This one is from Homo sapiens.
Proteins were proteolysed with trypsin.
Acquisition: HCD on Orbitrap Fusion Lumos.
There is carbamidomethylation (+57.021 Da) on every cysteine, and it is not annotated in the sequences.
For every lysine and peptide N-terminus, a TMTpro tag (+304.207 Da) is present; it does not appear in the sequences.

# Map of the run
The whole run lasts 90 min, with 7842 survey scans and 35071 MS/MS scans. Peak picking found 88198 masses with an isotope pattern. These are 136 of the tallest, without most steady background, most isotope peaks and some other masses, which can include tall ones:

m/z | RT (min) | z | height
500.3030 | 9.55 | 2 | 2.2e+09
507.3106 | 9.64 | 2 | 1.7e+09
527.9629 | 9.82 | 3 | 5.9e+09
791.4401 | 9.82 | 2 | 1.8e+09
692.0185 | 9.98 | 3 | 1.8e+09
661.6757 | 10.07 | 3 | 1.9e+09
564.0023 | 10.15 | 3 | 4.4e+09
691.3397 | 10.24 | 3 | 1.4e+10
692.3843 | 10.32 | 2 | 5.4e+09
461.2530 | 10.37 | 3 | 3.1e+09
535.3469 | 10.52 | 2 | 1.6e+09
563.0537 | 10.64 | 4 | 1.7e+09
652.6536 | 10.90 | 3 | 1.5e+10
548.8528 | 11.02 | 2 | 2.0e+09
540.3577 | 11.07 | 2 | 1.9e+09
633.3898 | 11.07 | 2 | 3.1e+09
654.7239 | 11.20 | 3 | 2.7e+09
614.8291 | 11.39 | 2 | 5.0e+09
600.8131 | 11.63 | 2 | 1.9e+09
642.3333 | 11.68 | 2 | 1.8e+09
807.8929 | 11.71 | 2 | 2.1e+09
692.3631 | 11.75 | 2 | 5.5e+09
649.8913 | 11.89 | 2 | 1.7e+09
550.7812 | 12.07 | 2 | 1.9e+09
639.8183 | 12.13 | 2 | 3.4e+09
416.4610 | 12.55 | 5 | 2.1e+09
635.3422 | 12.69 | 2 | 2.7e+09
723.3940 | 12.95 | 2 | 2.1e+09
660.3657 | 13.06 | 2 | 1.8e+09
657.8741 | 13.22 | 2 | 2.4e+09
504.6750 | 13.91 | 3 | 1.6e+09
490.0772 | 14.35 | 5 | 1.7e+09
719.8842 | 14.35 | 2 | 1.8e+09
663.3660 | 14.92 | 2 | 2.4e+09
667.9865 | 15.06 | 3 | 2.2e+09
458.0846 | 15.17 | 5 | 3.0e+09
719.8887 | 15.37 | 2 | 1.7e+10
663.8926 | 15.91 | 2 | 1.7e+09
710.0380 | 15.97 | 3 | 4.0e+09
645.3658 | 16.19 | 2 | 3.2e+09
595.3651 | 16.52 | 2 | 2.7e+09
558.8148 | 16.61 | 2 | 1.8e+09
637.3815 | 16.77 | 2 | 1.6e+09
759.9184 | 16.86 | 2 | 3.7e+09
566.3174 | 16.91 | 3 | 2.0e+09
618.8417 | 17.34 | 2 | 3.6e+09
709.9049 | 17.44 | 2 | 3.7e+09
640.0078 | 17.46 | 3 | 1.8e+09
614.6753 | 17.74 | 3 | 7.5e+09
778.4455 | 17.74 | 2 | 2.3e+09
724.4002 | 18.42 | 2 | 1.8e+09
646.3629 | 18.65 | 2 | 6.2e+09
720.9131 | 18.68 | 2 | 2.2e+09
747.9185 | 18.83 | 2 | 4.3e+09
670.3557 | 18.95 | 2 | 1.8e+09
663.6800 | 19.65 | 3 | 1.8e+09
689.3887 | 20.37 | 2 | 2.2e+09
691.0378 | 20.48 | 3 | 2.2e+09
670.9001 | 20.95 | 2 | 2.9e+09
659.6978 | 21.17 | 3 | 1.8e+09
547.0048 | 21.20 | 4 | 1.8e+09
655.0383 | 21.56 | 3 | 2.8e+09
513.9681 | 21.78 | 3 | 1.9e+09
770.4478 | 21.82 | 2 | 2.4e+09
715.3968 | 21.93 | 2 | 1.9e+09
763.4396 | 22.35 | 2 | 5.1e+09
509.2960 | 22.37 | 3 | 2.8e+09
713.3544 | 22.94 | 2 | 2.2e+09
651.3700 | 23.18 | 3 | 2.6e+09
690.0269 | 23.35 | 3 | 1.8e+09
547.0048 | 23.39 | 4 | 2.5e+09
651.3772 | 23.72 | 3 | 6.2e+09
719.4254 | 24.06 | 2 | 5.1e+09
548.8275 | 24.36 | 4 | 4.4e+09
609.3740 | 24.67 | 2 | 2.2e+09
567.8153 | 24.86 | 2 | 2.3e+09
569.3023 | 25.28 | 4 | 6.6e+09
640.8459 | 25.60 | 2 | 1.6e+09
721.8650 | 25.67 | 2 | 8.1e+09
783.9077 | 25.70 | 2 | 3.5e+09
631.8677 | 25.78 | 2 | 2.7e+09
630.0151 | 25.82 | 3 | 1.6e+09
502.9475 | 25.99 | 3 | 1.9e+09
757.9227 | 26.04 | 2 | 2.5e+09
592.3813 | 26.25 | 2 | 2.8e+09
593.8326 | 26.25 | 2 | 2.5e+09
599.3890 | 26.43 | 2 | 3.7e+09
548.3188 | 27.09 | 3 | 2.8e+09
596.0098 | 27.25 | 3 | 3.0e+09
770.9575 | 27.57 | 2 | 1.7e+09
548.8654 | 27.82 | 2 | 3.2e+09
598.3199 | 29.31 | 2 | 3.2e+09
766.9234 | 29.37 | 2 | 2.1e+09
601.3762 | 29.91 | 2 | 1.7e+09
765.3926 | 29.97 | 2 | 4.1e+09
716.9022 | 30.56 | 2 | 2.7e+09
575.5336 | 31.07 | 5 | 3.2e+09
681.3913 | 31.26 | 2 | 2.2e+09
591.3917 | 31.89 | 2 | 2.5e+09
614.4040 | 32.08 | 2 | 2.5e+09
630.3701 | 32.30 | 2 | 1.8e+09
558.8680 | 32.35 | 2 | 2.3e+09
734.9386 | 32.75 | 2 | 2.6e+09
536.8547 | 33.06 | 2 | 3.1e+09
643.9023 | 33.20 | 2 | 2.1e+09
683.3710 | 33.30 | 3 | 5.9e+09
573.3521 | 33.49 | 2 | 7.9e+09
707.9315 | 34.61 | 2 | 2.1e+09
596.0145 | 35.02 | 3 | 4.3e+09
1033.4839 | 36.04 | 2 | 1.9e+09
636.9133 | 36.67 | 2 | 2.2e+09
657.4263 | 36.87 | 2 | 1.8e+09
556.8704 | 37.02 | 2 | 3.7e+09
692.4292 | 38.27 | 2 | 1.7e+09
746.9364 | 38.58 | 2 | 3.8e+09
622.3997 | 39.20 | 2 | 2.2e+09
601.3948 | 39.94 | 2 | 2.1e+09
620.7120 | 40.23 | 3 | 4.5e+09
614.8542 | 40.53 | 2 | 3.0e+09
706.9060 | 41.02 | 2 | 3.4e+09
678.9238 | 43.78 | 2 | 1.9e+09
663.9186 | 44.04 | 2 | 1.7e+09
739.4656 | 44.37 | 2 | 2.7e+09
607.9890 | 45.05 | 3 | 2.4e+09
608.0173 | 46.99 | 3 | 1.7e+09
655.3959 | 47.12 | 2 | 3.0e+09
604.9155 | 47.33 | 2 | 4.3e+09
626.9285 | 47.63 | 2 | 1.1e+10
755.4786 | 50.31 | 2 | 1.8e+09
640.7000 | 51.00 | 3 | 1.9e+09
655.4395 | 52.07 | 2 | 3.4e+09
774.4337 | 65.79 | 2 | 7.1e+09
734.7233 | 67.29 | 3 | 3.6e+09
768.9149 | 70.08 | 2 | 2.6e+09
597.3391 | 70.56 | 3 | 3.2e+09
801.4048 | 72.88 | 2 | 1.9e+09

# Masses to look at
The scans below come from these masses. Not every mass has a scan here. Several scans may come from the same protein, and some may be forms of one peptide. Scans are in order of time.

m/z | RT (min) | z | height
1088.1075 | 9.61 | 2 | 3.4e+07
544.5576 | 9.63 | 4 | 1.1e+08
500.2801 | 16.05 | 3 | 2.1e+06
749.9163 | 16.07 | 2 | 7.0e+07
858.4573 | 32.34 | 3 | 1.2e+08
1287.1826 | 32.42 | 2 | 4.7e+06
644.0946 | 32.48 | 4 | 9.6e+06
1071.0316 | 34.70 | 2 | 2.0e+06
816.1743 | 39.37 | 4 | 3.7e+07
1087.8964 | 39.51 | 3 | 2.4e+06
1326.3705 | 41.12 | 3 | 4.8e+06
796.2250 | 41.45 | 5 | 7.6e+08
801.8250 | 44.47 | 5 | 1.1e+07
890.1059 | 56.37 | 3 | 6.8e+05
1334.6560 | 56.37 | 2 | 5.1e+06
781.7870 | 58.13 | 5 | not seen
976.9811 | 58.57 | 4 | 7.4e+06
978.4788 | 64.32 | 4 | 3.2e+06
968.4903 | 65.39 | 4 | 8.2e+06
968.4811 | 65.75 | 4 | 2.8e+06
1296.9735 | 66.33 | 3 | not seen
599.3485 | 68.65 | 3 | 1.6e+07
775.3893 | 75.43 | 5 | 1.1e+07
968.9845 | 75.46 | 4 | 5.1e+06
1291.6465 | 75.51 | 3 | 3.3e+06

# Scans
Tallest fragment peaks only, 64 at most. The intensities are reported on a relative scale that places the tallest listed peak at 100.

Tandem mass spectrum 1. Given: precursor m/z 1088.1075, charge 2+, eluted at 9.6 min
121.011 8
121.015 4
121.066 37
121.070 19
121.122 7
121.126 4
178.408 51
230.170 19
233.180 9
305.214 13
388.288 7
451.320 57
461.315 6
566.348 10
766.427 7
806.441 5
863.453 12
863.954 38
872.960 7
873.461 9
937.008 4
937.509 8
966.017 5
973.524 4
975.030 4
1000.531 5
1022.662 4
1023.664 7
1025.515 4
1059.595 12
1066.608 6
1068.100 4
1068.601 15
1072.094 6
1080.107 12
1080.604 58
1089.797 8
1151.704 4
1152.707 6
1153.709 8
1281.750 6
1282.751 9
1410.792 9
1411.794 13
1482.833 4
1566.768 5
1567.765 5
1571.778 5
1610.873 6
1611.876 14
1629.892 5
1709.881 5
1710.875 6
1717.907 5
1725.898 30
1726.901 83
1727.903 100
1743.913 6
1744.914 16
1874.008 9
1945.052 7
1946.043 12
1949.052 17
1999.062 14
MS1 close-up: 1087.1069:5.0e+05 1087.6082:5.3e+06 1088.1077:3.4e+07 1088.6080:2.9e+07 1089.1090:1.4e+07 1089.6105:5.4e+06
Fragment annotation: 451.320 [y1 +K]; 566.348 [y2 +D]; 766.427 [y4 +AE]; 461.315 [b1 +R]; 1022.662 [b3 +KE]; 1151.704 [b4 +E]; 305.214 [whole tag]
Proposed peptides:
#1 RKEEEEAEDK [0.90]

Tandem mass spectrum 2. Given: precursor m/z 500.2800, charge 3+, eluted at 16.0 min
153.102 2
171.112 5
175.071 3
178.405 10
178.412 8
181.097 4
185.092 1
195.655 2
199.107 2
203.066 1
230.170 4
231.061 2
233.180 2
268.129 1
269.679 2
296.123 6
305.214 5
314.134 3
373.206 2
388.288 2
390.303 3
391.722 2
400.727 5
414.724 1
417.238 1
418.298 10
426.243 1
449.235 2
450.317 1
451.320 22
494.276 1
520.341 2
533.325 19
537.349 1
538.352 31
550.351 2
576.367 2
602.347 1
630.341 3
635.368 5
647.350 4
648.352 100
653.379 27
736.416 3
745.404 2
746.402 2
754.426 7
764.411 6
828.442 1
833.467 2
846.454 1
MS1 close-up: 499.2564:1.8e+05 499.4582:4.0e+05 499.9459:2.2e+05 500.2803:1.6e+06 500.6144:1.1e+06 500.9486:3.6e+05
Fragment annotation: 451.320 [y1 +K]; 538.352 [y2 +S]; 269.679 [y2^2+]; 653.379 [y3 +D]; 754.426 [y4 +T]; 426.243 [y5^2+ +P]; 418.298 [b1 +I]; 533.325 [b2 +D]; 648.352 [b3 +D]; 745.404 [b4 +P]; 846.454 [b5 +T]; 520.341 [y2-18]; 635.368 [y3-18]; 736.416 [y4-18]; 833.467 [y5-18]; 417.238 [y5-18^2+]; 630.341 [b3-18]; 828.442 [b5-18]; 390.303 [a1]; 494.276 [parent-18^3+]; 171.112 [int(PT-28)]; 175.071 [int(DS-28)]; 181.097 [int(PT-18)]; 199.107 [int(PT)]; 203.066 [int(DS)]; 231.061 [int(DD)]; 296.123 [int(DPT-18)]; 314.134 [int(DPT)]; 305.214 [whole tag]
Proposed peptides:
#1 IDDPTDSK [0.99]

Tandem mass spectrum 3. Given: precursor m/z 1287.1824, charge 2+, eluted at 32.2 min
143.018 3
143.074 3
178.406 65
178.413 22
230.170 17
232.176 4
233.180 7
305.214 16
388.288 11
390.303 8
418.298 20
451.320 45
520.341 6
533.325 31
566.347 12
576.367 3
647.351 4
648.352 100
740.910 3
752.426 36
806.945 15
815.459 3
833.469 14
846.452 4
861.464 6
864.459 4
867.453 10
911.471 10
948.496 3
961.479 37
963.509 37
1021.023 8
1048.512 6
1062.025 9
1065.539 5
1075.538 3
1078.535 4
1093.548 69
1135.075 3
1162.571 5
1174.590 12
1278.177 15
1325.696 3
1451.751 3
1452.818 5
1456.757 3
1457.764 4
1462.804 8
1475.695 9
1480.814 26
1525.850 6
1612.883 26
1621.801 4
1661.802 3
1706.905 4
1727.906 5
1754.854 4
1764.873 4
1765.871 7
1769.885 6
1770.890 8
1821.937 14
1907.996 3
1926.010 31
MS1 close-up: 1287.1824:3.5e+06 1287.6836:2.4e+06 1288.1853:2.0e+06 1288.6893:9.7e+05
Compared with scan 2, the neutral mass is about 1074.53 Da heavier. Shared peaks include scan 2's b1, b2, b3, b5 and y1. Moved by the same mass, divided by the ion's charge: that scan's y2 to 1612.883 (y8 here), y2^2+ to 806.945 (y8^2+ here), y3 to 1727.906 (y9 here), y5^2+ to 963.509 (y11^2+ here).
Fragment annotation: 451.320 [y1 +K]; 566.347 [y2 +D]; 752.426 [y3 +W]; 867.453 [y4 +D]; 1093.548 [y6 +PE]; 1525.850 [y7 +K]; 1612.883 [y8 +S]; 806.945 [y8^2+]; 1727.906 [y9 +D]; 864.459 [y9^2+]; 1926.010 [y11 +PT]; 963.509 [y11^2+]; 1021.023 [y12^2+ +D]; 1078.535 [y13^2+ +D]; 418.298 [b1 +I]; 533.325 [b2 +D]; 648.352 [b3 +D]; 846.452 [b5 +PT]; 961.479 [b6 +D]; 1048.512 [b7 +S]; 1480.814 [b8 +K]; 740.910 [b8^2+]; 1706.905 [b10 +PE]; 1821.937 [b11 +D]; 911.471 [b11^2+]; 1062.025 [b13^2+ +WD]; 1075.538 [y6-18]; 1907.996 [y11-18]; 1462.804 [b8-18]; 390.303 [a1]; 1452.818 [a8]; 1278.177 [parent-18^2+]; 520.341 [int(SK)]; 833.469 [int(PTDSK)]; 305.214 [whole tag]
Proposed peptides:
#1 IDDPTDSKPEDWDK [0.99]

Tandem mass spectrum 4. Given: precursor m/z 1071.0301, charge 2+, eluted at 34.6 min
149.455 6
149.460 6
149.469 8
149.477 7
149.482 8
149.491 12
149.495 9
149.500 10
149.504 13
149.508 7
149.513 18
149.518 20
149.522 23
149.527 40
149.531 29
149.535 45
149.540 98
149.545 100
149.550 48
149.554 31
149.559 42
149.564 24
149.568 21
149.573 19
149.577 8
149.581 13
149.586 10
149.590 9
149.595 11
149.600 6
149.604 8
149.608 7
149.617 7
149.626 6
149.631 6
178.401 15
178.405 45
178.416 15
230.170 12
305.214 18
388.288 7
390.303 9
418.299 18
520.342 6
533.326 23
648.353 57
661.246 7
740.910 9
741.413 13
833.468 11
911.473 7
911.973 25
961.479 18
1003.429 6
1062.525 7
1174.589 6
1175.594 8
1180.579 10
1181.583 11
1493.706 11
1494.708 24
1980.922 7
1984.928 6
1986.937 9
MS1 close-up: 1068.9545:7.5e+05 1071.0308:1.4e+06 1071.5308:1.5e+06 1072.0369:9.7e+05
Relative to scan 3, this peptide measures about 432.30 Da lighter. Recurring here: scan 3's b1, b2, b3, b6, b8^2+ and b11^2+. Moved by the same mass: that scan's y6 to 661.246 (y5 here), y8 to 1180.579 (y7 here), y11 to 1493.706 (y10 here).
Fragment annotation: 661.246 [y5]; 1180.579 [y7 +SK]; 1493.706 [y10 +PTD]; 418.299 [b1 +I]; 533.326 [b2 +D]; 648.353 [b3 +D]; 961.479 [b6 +PTD]; 740.910 [b8^2+ +SK]; 911.473 [b11^2+ +PED]; 390.303 [a1]; 1062.525 [parent-17^2+]; 305.214 [whole tag]; 741.413 [b8^2+ 13C]; 1181.583 [y7 13C]
Proposed peptides:
#1 IDDPTDSKPEDWD [0.99]

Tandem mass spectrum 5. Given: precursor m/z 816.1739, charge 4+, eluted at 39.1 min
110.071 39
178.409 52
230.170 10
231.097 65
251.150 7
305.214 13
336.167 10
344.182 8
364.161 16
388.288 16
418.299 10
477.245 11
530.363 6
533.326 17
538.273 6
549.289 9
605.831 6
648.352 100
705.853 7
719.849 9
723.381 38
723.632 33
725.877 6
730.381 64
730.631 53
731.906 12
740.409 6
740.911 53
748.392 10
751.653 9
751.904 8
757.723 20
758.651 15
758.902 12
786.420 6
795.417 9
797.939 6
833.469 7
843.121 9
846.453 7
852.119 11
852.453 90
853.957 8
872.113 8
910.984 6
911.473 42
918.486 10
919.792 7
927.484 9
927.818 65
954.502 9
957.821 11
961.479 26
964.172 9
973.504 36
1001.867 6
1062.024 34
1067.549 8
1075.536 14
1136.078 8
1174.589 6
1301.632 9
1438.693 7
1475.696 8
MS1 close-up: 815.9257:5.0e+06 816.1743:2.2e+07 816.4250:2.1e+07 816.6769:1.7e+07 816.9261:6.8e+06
Against scan 3, this peptide measures about 688.32 Da heavier. Shared peaks include scan 3's b1, b2, b3, b5, b6, b8^2+, b11^2+ and b13^2+.
Fragment annotation: 231.097 [y2 +PD]; 344.182 [y3 +I]; 872.113 [y17^3+]; 418.299 [b1 +I]; 533.326 [b2 +D]; 648.352 [b3 +D]; 846.453 [b5 +PT]; 961.479 [b6 +D]; 740.911 [b8^2+ +SK]; 853.957 [b10^2+ +PE]; 911.473 [b11^2+ +D]; 1062.024 [b13^2+ +WD]; 852.453 [b14^3+ +K]; 927.818 [b16^3+ +PE]; 973.504 [b17^3+ +H]; 731.906 [b8-18^2+]; 251.150 [int(HI)]; 364.161 [int(PEH)]; 477.245 [int(PEHI)]; 530.363 [int(KP)]; 833.469 [int(PTDSK)]; 1075.536 [int(PEDWDK)]; 110.071 [imm(H)]; 305.214 [whole tag]
Proposed peptides:
#1 IDDPTDSKPEDWDKPEHIPD [0.99]

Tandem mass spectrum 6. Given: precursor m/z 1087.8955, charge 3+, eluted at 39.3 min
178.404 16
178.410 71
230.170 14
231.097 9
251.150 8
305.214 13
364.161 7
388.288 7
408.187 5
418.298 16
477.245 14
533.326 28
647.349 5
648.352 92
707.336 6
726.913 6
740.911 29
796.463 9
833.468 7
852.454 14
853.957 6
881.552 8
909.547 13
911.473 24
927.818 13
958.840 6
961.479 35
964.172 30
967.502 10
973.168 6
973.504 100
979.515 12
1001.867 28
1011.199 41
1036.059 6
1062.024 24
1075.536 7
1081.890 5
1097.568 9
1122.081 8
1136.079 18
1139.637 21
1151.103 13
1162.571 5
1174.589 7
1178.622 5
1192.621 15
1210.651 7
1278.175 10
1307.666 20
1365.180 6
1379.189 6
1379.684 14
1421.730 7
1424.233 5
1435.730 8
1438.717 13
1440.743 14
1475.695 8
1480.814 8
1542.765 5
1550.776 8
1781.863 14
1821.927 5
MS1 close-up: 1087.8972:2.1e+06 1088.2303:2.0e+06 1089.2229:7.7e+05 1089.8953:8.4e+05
The same neutral mass as scan 5, in a different charge state and at about the same time. The peaks in common include that scan's b2, b3, b6, b8^2+, b10^2+, b11^2+, b13^2+ and y2.
Fragment annotation: 231.097 [y2 +PD]; 707.336 [y6]; 1139.637 [y7 +K]; 1440.743 [y9 +WD]; 1781.863 [y12 +PED]; 1151.103 [y14^2+ +SK]; 1307.666 [y17^2+ +PTD]; 1365.180 [y18^2+ +D]; 418.298 [b1 +I]; 533.326 [b2 +D]; 648.352 [b3 +D]; 961.479 [b6 +PTD]; 1480.814 [b8 +SK]; 740.911 [b8^2+]; 853.957 [b10^2+ +PE]; 1821.927 [b11 +D]; 911.473 [b11^2+]; 1062.024 [b13^2+ +WD]; 1278.175 [b14^2+ +K]; 1081.890 [parent-18^3+]; 364.161 [int(PEH)]; 477.245 [int(PEHI)]; 796.463 [int(KPEH)]; 833.468 [int(PTDSK)]; 1075.536 [int(PEDWDK)]; 305.214 [whole tag]
Proposed peptides:
#1 IDDPTDSKPEDWDKPEHIPD [0.99]

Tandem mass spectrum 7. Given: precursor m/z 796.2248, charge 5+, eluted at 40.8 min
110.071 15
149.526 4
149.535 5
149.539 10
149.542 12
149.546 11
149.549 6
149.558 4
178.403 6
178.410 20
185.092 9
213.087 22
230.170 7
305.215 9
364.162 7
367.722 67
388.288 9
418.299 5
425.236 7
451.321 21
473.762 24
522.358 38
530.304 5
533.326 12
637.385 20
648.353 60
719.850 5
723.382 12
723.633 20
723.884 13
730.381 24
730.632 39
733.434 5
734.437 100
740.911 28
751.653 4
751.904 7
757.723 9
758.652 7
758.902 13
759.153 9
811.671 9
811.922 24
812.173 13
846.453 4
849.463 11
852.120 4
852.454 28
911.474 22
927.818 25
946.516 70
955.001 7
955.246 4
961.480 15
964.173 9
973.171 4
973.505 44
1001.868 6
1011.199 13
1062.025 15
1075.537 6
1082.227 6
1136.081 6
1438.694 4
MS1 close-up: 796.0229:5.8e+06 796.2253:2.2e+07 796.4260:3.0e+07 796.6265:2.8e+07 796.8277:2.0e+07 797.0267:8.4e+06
Relative to scan 5, the neutral mass is about 715.42 Da heavier. The peaks in common include that scan's b5, b6, b8^2+, b11^2+, b13^2+, b14^3+, b16^3+ and b17^3+. Shifted by that mass: scan 5's y2 to 946.516 (y6 here).
Fragment annotation: 451.321 [y1 +K]; 522.358 [y2 +A]; 637.385 [y3 +D]; 734.437 [y4 +P]; 367.722 [y4^2+]; 849.463 [y5 +D]; 425.236 [y5^2+]; 946.516 [y6 +P]; 473.762 [y6^2+]; 530.304 [y7^2+ +I]; 418.299 [b1 +I]; 533.326 [b2 +D]; 648.353 [b3 +D]; 846.453 [b5 +PT]; 961.480 [b6 +D]; 740.911 [b8^2+ +SK]; 911.474 [b11^2+ +PED]; 1062.025 [b13^2+ +WD]; 852.454 [b14^3+ +K]; 927.818 [b16^3+ +PE]; 973.505 [b17^3+ +H]; 1011.199 [b18^3+ +I]; 185.092 [int(DP-28)]; 213.087 [int(DP)]; 364.162 [int(PEH)]; 1075.537 [int(PEDWDK)]; 110.071 [imm(H)]; 305.215 [whole tag]
Proposed peptides:
#1 IDDPTDSKPEDWDKPEHIPDPDAK [0.99]

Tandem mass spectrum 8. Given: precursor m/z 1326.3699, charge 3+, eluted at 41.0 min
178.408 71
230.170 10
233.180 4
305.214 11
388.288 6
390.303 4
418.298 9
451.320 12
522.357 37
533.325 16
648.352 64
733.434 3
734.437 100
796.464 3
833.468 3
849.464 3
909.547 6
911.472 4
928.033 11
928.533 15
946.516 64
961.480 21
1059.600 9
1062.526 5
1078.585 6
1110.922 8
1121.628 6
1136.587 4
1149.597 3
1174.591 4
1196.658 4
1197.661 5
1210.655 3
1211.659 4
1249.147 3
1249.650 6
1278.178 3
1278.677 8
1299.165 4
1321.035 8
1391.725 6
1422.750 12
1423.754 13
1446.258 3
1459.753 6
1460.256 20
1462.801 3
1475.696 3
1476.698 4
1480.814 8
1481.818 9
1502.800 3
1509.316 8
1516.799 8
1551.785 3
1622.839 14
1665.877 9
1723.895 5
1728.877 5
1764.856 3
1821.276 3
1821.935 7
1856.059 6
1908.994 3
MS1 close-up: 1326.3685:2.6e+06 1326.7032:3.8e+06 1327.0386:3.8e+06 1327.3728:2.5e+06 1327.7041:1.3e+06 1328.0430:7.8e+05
Same neutral mass as scan 7, at another charge and at about the same time. Shared peaks include that scan's b3, b6, b11^2+, y1, y2, y4, y5 and y6.
Fragment annotation: 451.320 [y1 +K]; 522.357 [y2 +A]; 734.437 [y4 +PD]; 849.464 [y5 +D]; 946.516 [y6 +P]; 1059.600 [y7 +I]; 1196.658 [y8 +H]; 1422.750 [y10 +PE]; 928.033 [y11^2+ +K]; 1078.585 [y13^2+ +WD]; 1249.147 [y16^2+ +PED]; 418.298 [b1 +I]; 533.325 [b2 +D]; 648.352 [b3 +D]; 961.480 [b6 +PTD]; 1480.814 [b8 +SK]; 1821.935 [b11 +PED]; 911.472 [b11^2+]; 1278.178 [b14^2+ +WDK]; 1459.753 [b17^2+ +PEH]; 1462.801 [b8-18]; 390.303 [a1]; 796.464 [int(KPEH)]; 833.468 [int(PTDSK)]; 305.214 [whole tag]; 928.533 [y11^2+ 13C]; 1197.661 [y8 13C]; 1249.650 [y16^2+ 13C]; 1278.677 [b14^2+ 13C]; 1423.754 [y10 13C]; 1460.256 [b17^2+ 13C]; 1481.818 [b8 13C]
Proposed peptides:
#1 IDDPTDSKPEDWDKPEHIPDPDAK [0.99]

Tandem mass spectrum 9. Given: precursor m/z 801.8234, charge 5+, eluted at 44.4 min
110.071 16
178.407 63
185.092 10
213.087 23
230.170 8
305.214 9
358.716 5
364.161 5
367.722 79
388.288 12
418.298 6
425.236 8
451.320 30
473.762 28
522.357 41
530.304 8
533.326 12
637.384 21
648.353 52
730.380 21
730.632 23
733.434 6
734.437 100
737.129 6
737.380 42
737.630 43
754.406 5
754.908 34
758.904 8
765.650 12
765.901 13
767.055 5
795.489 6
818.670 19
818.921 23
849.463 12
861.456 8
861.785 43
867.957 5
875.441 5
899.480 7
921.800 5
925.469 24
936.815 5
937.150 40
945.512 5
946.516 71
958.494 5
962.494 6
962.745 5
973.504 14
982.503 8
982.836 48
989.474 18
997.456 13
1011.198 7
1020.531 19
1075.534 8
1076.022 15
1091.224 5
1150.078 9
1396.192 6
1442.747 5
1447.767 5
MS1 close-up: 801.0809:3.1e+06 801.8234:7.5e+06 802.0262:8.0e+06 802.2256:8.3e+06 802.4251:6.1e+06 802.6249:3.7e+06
Relative to scan 8, the neutral mass is about 27.99 Da heavier. The peaks in common include that scan's b1, b2, b3, y1, y2, y4, y5 and y6. Moved by the same mass, divided by the ion's charge: that scan's b6 to 989.474, b11^2+ to 925.469.
Fragment annotation: 451.320 [y1 +K]; 522.357 [y2 +A]; 637.384 [y3 +D]; 734.437 [y4 +P]; 367.722 [y4^2+]; 849.463 [y5 +D]; 425.236 [y5^2+]; 946.516 [y6 +P]; 473.762 [y6^2+]; 530.304 [y7^2+ +I]; 418.298 [b1 +I]; 533.326 [b2 +D]; 648.353 [b3 +D]; 989.474 [b6 +PT[Formyl]D]; 754.908 [b8^2+ +SK]; 867.957 [b10^2+ +PE]; 925.469 [b11^2+ +D]; 1076.022 [b13^2+ +WD]; 861.785 [b14^3+ +K]; 937.150 [b16^3+ +PE]; 982.836 [b17^3+ +H]; 1020.531 [b18^3+ +I]; 1091.224 [b20^3+ +PD]; 358.716 [y4-18^2+]; 185.092 [int(DP-28)]; 213.087 [int(DP)]; 364.161 [int(PEH)]; 1075.534 [int(PEDWDK)]; 110.071 [imm(H)]; 305.214 [whole tag]
Proposed peptides:
#1 IDDPT[Formyl]DSKPEDWDKPEHIPDPDAK [0.75]
#2 IDDPTDS[Formyl]KPEDWDKPEHIPDPDAK [0.10]

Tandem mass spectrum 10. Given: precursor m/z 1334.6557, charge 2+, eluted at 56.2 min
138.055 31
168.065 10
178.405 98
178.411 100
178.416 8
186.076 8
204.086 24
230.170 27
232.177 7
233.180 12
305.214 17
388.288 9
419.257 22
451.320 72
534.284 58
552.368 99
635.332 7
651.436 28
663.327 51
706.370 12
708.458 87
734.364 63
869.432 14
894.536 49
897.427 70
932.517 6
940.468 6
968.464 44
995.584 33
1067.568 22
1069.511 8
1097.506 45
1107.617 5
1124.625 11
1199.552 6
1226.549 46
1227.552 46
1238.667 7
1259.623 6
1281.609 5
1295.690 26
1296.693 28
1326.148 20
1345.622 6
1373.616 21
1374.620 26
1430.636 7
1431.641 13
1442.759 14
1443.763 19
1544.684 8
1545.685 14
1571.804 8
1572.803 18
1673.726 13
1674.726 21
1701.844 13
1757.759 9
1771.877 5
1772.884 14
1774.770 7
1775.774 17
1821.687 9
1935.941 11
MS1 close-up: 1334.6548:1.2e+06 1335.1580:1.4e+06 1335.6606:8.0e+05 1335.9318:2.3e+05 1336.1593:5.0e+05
Fragment annotation: 451.320 [y1 +K]; 552.368 [y2 +T]; 651.436 [y3 +V]; 708.458 [y4 +G]; 894.536 [y5 +W]; 995.584 [y6 +T]; 1124.625 [y7 +E]; 1238.667 [y8 +N]; 1295.690 [y9 +G]; 1442.759 [y10 +F]; 1571.804 [y11 +E]; 1771.877 [y13 +AE]; 419.257 [b1 +N]; 534.284 [b2 +D]; 663.327 [b3 +E]; 734.364 [b4 +A]; 897.427 [b5 +Y]; 968.464 [b6 +A]; 1097.506 [b7 +E]; 1226.549 [b8 +E]; 1373.616 [b9 +F]; 1430.636 [b10 +G]; 1544.684 [b11 +N]; 1673.726 [b12 +E]; 1774.770 [b13 +T]; 1757.759 [b13-17]; 635.332 [a3]; 706.370 [a4]; 869.432 [a5]; 940.468 [a6]; 1069.511 [a7]; 1345.622 [a9]; 1326.148 [parent-17^2+]; 305.214 [whole tag]; 1227.552 [b8 13C]; 1296.693 [y9 13C]; 1374.620 [b9 13C]; 1443.763 [y10 13C]; 1545.685 [b11 13C]; 1674.726 [b12 13C]
Proposed peptides:
#1 NDEAYAEEFGNETWGVTK [0.99]

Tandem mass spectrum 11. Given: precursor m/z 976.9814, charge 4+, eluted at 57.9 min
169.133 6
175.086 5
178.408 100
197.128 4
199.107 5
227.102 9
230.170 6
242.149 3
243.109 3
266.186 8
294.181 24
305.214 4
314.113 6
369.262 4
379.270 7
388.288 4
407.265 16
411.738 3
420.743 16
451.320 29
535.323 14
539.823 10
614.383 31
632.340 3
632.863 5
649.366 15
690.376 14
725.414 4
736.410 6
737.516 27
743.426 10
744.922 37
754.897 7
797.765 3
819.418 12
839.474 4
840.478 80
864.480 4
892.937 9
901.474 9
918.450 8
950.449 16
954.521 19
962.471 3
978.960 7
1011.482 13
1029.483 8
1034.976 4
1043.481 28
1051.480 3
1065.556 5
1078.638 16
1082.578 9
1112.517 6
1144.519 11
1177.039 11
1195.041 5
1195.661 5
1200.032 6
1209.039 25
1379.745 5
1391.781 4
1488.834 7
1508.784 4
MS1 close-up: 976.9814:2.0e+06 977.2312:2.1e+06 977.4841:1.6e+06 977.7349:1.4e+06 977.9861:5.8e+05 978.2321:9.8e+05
Fragment annotation: 451.320 [y1 +K]; 614.383 [y2 +Y]; 743.426 [y3 +E]; 840.478 [y4 +P]; 420.743 [y4^2+]; 954.521 [y5 +N]; 1082.578 [y6 +Q]; 1195.661 [y7 +I]; 1391.781 [y9 +PV]; 1488.834 [y10 +P]; 744.922 [y10^2+]; 737.516 [b1 +K]; 369.262 [b1^2+]; 1078.638 [b4 +PED]; 539.823 [b4^2+]; 632.863 [b5^2+ +W]; 1379.745 [b6 +D]; 690.376 [b6^2+]; 1508.784 [b7 +E]; 754.897 [b7^2+]; 819.418 [b8^2+ +E]; 1051.480 [b12^2+]; 1144.519 [b13^2+ +W]; 1209.039 [b14^2+ +E]; 725.414 [y3-18]; 411.738 [y4-18^2+]; 1065.556 [y6-17]; 736.410 [y10-17^2+]; 1200.032 [b14-18^2+]; 169.133 [int(PV-28)]; 197.128 [int(PV)]; 199.107 [int(PE-28)]; 227.102 [int(PE)]; 242.149 [int(IQ)]; 243.109 [int(QN)]; 294.181 [int(PPV)]; 407.265 [int(PPVI)]; 535.323 [int(PPVIQ)]; 649.366 [int(PPVIQN)]; 305.214 [whole tag]
Proposed peptides:
#1 KPEDWDEEM[Dioxidation]DGEWEPPVIQNPEYK [0.60]
#2 KPEDWDEEMDGEW[Dioxidation]EPPVIQNPEYK [0.25]

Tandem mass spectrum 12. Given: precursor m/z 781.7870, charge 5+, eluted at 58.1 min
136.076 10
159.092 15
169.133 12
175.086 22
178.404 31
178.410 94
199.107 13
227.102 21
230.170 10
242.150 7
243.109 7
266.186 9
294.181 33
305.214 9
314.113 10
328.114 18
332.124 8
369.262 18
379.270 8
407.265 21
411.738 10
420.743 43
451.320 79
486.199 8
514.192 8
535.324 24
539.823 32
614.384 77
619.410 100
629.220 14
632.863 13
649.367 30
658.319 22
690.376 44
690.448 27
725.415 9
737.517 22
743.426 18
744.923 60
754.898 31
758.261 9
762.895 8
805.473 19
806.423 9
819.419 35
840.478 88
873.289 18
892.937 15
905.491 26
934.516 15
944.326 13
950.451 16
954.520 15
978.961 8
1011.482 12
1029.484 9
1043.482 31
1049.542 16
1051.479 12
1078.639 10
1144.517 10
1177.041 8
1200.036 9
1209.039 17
Fragment annotation: 451.320 [y1 +K]; 614.384 [y2 +Y]; 743.426 [y3 +E]; 840.478 [y4 +P]; 420.743 [y4^2+]; 954.520 [y5 +N]; 744.923 [y10^2+]; 737.517 [b1 +K]; 369.262 [b1^2+]; 1078.639 [b4 +PED]; 539.823 [b4^2+]; 632.863 [b5^2+ +W]; 690.376 [b6^2+ +D]; 754.898 [b7^2+ +E]; 819.419 [b8^2+ +E]; 1051.479 [b12^2+]; 1144.517 [b13^2+ +W]; 1209.039 [b14^2+ +E]; 725.415 [y3-18]; 411.738 [y4-18^2+]; 1200.036 [b14-18^2+]; 199.107 [int(PE-28)]; 227.102 [int(PE)]; 242.150 [int(IQ)]; 243.109 [int(QN)]; 294.181 [int(PPV)]; 407.265 [int(PPVI)]; 535.324 [int(PPVIQ)]; 649.367 [int(PPVIQN)]; 136.076 [imm(Y)]; 159.092 [imm(W)]; 305.214 [whole tag]
Proposed peptides:
#1 KPEDWDEEM[Dioxidation]DGEWEPPVIQNPEYK [0.60]
#2 KPEDWDEEMDGEW[Dioxidation]EPPVIQNPEYK [0.25]

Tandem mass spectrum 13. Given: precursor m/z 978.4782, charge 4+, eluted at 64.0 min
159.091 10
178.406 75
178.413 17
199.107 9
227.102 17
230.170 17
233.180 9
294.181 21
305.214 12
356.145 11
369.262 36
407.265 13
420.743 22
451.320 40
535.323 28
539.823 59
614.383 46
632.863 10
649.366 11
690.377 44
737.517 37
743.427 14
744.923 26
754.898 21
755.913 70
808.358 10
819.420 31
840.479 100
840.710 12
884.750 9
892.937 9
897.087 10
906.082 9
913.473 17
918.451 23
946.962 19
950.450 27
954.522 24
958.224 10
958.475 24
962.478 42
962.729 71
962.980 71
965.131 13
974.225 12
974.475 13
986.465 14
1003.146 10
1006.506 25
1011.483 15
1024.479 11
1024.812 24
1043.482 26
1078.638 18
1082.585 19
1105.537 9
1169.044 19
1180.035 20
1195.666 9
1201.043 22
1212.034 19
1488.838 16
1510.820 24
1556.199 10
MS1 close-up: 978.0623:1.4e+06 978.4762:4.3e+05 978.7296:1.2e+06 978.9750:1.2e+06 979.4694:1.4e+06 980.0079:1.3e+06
Fragment annotation: 451.320 [y1 +K]; 614.383 [y2 +Y]; 743.427 [y3 +E]; 840.479 [y4 +P]; 420.743 [y4^2+]; 954.522 [y5 +N]; 1082.585 [y6 +Q]; 1195.666 [y7 +I]; 1488.838 [y10 +PPV]; 744.923 [y10^2+]; 913.473 [y12^2+ +WE[Cation:Na]]; 1006.506 [y14^2+ +GE]; 737.517 [b1 +K]; 369.262 [b1^2+]; 1078.638 [b4 +PED]; 539.823 [b4^2+]; 632.863 [b5^2+ +W]; 690.377 [b6^2+ +D]; 754.898 [b7^2+ +E]; 819.420 [b8^2+ +E]; 892.937 [b9^2+ +M[Oxidation]]; 950.450 [b10^2+ +D]; 1043.482 [b12^2+ +GE]; 1212.034 [b14^2+ +WE[Cation:Na]]; 962.478 [parent-64^4+]; 974.225 [parent-17^4+]; 199.107 [int(PE-28)]; 227.102 [int(PE)]; 294.181 [int(PPV)]; 407.265 [int(PPVI)]; 535.323 [int(PPVIQ)]; 649.366 [int(PPVIQN)]; 159.091 [imm(W)]; 305.214 [whole tag]; 962.729 [parent-64^4+ 13C]; 962.980 [parent-64^4+ 13C2]; 974.475 [parent-17^4+ 13C]
Proposed peptides:
#1 KPEDWDEEM[Oxidation]DGEWEPPVIQNPEYK with a sodium ion in place of a proton (+21.982 Da) (unlocalised) [0.90]

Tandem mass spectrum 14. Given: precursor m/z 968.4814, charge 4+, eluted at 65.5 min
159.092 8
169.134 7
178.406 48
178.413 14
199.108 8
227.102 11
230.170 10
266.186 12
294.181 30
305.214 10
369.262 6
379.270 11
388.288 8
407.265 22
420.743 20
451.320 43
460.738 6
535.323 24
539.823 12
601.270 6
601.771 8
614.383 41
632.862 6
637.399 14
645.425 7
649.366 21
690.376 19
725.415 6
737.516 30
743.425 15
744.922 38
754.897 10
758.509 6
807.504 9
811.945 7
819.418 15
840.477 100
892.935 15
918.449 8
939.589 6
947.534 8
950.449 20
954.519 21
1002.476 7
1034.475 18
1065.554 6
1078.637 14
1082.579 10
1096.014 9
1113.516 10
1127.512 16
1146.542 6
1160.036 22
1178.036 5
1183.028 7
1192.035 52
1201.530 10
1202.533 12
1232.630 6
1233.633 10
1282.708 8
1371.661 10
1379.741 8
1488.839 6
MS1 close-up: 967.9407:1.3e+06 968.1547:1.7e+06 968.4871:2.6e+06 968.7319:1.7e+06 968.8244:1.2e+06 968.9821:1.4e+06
Against scan 13, the neutral mass is about 39.99 Da lighter. The peaks in common include that scan's y2, y3, y4, y4^2+, y5, y6, y10 and y10^2+. Shifted by that mass, divided by the ion's charge: scan 13's b14^2+ to 1192.035.
Fragment annotation: 451.320 [y1 +K]; 614.383 [y2 +Y]; 743.425 [y3 +E]; 840.477 [y4 +P]; 420.743 [y4^2+]; 954.519 [y5 +N]; 1082.579 [y6 +Q]; 1488.839 [y10]; 744.922 [y10^2+]; 737.516 [b1 +K]; 369.262 [b1^2+]; 1078.637 [b4 +PED]; 539.823 [b4^2+]; 632.862 [b5^2+ +W]; 1379.741 [b6 +D]; 690.376 [b6^2+]; 754.897 [b7^2+ +E]; 819.418 [b8^2+ +E]; 892.935 [b9^2+ +M[Oxidation]]; 950.449 [b10^2+ +D]; 1034.475 [b12^2+ +GE[Dehydrated]]; 1127.512 [b13^2+ +W]; 1192.035 [b14^2+ +E]; 725.415 [y3-18]; 1065.554 [y6-17]; 1183.028 [b14-18^2+]; 199.108 [int(PE-28)]; 227.102 [int(PE)]; 294.181 [int(PPV)]; 407.265 [int(PPVI)]; 535.323 [int(PPVIQ)]; 649.366 [int(PPVIQN)]; 159.092 [imm(W)]; 305.214 [whole tag]
Proposed peptides:
#1 KPEDWDEEM[Oxidation]DGE[Dehydrated]WEPPVIQNPEYK [0.75]
#2 KPEDWDEEM[Oxidation]D[Dehydrated]GEWEPPVIQNPEYK [0.10]

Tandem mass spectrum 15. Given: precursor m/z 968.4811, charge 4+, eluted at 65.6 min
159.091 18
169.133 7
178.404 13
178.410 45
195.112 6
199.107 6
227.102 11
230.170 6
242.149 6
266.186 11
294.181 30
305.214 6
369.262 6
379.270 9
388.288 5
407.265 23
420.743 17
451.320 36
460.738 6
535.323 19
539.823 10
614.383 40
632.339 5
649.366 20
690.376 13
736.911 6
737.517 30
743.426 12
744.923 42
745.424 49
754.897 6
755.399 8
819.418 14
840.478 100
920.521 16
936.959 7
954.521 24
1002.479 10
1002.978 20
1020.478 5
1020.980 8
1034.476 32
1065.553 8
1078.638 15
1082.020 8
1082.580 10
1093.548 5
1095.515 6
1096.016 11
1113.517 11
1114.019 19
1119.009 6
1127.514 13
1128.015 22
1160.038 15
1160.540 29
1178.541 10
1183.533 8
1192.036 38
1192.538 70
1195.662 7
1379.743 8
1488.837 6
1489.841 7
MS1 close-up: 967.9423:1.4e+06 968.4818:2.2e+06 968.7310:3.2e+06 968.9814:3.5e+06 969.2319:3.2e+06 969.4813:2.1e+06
Against scan 13, this peptide measures about 39.99 Da lighter. Recurring here: scan 13's y3, y4, y4^2+, y5, y6, y7, y10 and y10^2+. Moved by the same mass, divided by the ion's charge: that scan's b14^2+ to 1192.036.
Fragment annotation: 451.320 [y1 +K]; 614.383 [y2 +Y]; 743.426 [y3 +E]; 840.478 [y4 +P]; 420.743 [y4^2+]; 954.521 [y5 +N]; 1082.580 [y6 +Q]; 1195.662 [y7 +I]; 1488.837 [y10 +PPV]; 744.923 [y10^2+]; 737.517 [b1 +K]; 369.262 [b1^2+]; 1078.638 [b4 +PED]; 539.823 [b4^2+]; 1379.743 [b6 +WD]; 690.376 [b6^2+]; 754.897 [b7^2+ +E]; 819.418 [b8^2+ +E]; 1034.476 [b12^2+]; 1127.514 [b13^2+ +W]; 1192.036 [b14^2+ +E]; 1065.553 [y6-17]; 1119.009 [b13-17^2+]; 1183.533 [b14-17^2+]; 195.112 [int(PP)]; 199.107 [int(PE-28)]; 227.102 [int(PE)]; 242.149 [int(IQ)]; 294.181 [int(PPV)]; 407.265 [int(PPVI)]; 535.323 [int(PPVIQ)]; 649.366 [int(PPVIQN)]; 159.091 [imm(W)]; 305.214 [whole tag]; 745.424 [y10^2+ 13C]; 755.399 [b7^2+ 13C]; 1128.015 [b13^2+ 13C]; 1192.538 [b14^2+ 13C]; 1489.841 [y10 13C]
Proposed peptides:
#1 KPEDWDEEM[Oxidation]D[Dehydrated]GEWEPPVIQNPEYK [0.55]
#2 KPEDWDEEM[Oxidation]DGE[Dehydrated]WEPPVIQNPEYK [0.30]

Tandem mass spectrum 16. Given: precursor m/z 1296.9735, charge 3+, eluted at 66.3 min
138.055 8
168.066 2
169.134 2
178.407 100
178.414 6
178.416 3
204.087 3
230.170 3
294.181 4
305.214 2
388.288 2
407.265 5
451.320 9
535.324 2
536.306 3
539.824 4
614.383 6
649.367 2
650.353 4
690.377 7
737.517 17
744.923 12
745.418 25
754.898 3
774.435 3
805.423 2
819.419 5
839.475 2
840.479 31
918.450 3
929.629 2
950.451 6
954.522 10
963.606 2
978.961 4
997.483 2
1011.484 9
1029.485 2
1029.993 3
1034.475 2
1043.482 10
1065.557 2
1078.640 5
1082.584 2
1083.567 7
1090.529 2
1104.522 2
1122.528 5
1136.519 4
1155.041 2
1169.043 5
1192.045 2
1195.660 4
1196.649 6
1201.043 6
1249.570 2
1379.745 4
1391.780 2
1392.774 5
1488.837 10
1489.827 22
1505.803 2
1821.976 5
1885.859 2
Against scan 13, the neutral mass is about 21.99 Da lighter. Recurring here: scan 13's y1, y2, y4, y5, y6, y7, y10 and y10^2+. Moved by the same mass, divided by the ion's charge: that scan's b14^2+ to 1201.043.
Fragment annotation: 451.320 [y1 +K]; 614.383 [y2 +Y]; 840.479 [y4 +PE]; 954.522 [y5 +N]; 1082.584 [y6 +Q]; 1195.660 [y7 +I]; 1391.780 [y9 +PV]; 1488.837 [y10 +P]; 744.923 [y10^2+]; 737.517 [b1 +K]; 963.606 [b3 +PE]; 1078.640 [b4 +D]; 539.824 [b4^2+]; 1379.745 [b6 +WD]; 690.377 [b6^2+]; 754.898 [b7^2+ +E]; 819.419 [b8^2+ +E]; 950.451 [b10^2+ +M[Oxidation]D]; 978.961 [b11^2+ +G]; 1043.482 [b12^2+ +E]; 1136.519 [b13^2+ +W]; 1201.043 [b14^2+ +E]; 1249.570 [b15^2+ +P]; 1065.557 [y6-17]; 1034.475 [b12-18^2+]; 1192.045 [b14-18^2+]; 294.181 [int(PPV)]; 407.265 [int(PPVI)]; 535.324 [int(PPVIQ)]; 649.367 [int(PPVIQN)]; 305.214 [whole tag]
Proposed peptides:
#1 KPEDWDEEM[Oxidation]DGEWEPPVIQNPEYK [0.99]

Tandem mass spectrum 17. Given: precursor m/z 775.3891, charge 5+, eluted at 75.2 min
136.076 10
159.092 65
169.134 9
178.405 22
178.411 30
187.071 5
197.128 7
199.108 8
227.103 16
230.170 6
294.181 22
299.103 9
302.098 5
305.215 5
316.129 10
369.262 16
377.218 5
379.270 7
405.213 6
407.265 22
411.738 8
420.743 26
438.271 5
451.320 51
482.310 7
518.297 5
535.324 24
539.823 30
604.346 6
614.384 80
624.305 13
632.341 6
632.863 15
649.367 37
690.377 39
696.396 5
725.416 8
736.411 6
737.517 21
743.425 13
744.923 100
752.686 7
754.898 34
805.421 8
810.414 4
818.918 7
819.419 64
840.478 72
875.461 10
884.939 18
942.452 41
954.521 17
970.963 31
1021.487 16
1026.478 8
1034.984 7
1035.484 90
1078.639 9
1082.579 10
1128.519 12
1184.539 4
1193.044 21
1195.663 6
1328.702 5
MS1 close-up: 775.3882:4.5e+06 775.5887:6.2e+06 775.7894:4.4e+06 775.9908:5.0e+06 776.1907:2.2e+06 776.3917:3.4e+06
Compared with scan 16, this peptide measures about 15.99 Da lighter. Recurring here: scan 16's b8^2+, y1, y2, y4, y5, y6, y7 and y10^2+. Moved by the same mass, divided by the ion's charge: scan 16's b10^2+ to 942.452, b11^2+ to 970.963, b12^2+ to 1035.484, b13^2+ to 1128.519, b14^2+ to 1193.044.
Fragment annotation: 451.320 [y1 +K]; 614.384 [y2 +Y]; 743.425 [y3 +E]; 840.478 [y4 +P]; 420.743 [y4^2+]; 954.521 [y5 +N]; 1082.579 [y6 +Q]; 1195.663 [y7 +I]; 696.396 [y9^2+ +PV]; 744.923 [y10^2+ +P]; 737.517 [b1 +K]; 369.262 [b1^2+]; 482.310 [b3^2+ +PE]; 1078.639 [b4 +D]; 539.823 [b4^2+]; 632.863 [b5^2+ +W]; 690.377 [b6^2+ +D]; 754.898 [b7^2+ +E]; 819.419 [b8^2+ +E]; 884.939 [b9^2+ +M]; 942.452 [b10^2+ +D]; 970.963 [b11^2+ +G]; 1035.484 [b12^2+ +E]; 1128.519 [b13^2+ +W]; 1193.044 [b14^2+ +E]; 725.416 [y3-18]; 411.738 [y4-18^2+]; 736.411 [y10-17^2+]; 810.414 [b8-18^2+]; 1026.478 [b12-18^2+]; 1184.539 [b14-17^2+]; 169.134 [int(PV-28)]; 187.071 [int(GE)]; 197.128 [int(PV)]; 199.108 [int(PE-28)]; 227.103 [int(PE)]; 294.181 [int(PPV)]; 302.098 [int(DGE)]; 316.129 [int(EW)]; 407.265 [int(PPVI)]; 438.271 [int(PVIQ)]; 535.324 [int(PPVIQ)]; 649.367 [int(PPVIQN)]; 136.076 [imm(Y)]; 159.092 [imm(W)]; 305.215 [whole tag]
Proposed peptides:
#1 KPEDWDEEMDGEWEPPVIQNPEYK [0.99]

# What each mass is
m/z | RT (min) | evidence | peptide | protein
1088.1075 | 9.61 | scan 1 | RKEEEEAEDK | CALR
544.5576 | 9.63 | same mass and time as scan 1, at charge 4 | RKEEEEAEDK | CALR
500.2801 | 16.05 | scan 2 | IDDPTDSK | CALR
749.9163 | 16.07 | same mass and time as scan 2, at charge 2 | IDDPTDSK | CALR
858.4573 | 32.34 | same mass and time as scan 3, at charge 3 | IDDPTDSKPEDWDK | CALR
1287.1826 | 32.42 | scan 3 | IDDPTDSKPEDWDK | CALR
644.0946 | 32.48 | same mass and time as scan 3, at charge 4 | IDDPTDSKPEDWDK | CALR
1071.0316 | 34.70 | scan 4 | IDDPTDSKPEDWD | CALR
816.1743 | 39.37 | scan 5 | IDDPTDSKPEDWDKPEHIPD | CALR
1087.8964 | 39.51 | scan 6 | IDDPTDSKPEDWDKPEHIPD | CALR
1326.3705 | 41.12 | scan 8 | IDDPTDSKPEDWDKPEHIPDPDAK | CALR
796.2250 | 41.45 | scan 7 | IDDPTDSKPEDWDKPEHIPDPDAK | CALR
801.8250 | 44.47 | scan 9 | IDDPT[Formyl]DSKPEDWDKPEHIPDPDAK (site uncertain) | CALR
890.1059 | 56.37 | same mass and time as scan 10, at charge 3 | NDEAYAEEFGNETWGVTK | CALR
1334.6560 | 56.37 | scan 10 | NDEAYAEEFGNETWGVTK | CALR
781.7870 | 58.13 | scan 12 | KPEDWDEEM[Dioxidation]DGEWEPPVIQNPEYK (site uncertain) | CALR
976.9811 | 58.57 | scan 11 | KPEDWDEEM[Dioxidation]DGEWEPPVIQNPEYK (site uncertain) | CALR
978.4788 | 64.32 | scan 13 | KPEDWDEEM[Oxidation]DGEWEPPVIQNPEYK, carrying a sodium ion in place of a proton (+21.982 Da) at an undetermined site | CALR
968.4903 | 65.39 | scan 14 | KPEDWDEEM[Oxidation]DGE[Dehydrated]WEPPVIQNPEYK (site uncertain) | CALR
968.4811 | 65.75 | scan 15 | KPEDWDEEM[Oxidation]D[Dehydrated]GEWEPPVIQNPEYK (site uncertain) | CALR
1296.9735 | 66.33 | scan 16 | KPEDWDEEM[Oxidation]DGEWEPPVIQNPEYK | CALR
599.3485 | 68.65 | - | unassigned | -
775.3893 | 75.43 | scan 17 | KPEDWDEEMDGEWEPPVIQNPEYK | CALR
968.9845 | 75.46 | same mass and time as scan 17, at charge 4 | KPEDWDEEMDGEWEPPVIQNPEYK | CALR
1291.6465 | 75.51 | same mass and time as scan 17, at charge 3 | KPEDWDEEMDGEWEPPVIQNPEYK | CALR

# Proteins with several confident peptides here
- Scans 1, 2, 3, 4, 5, 6, 7, 8, 9, 10, 11, 12, 13, 14, 15, 16 and 17: 8 peptides of Calreticulin (CALR, P27797). These scans cover residues 225-272, 334-351 and 376-385 of its 417 residues.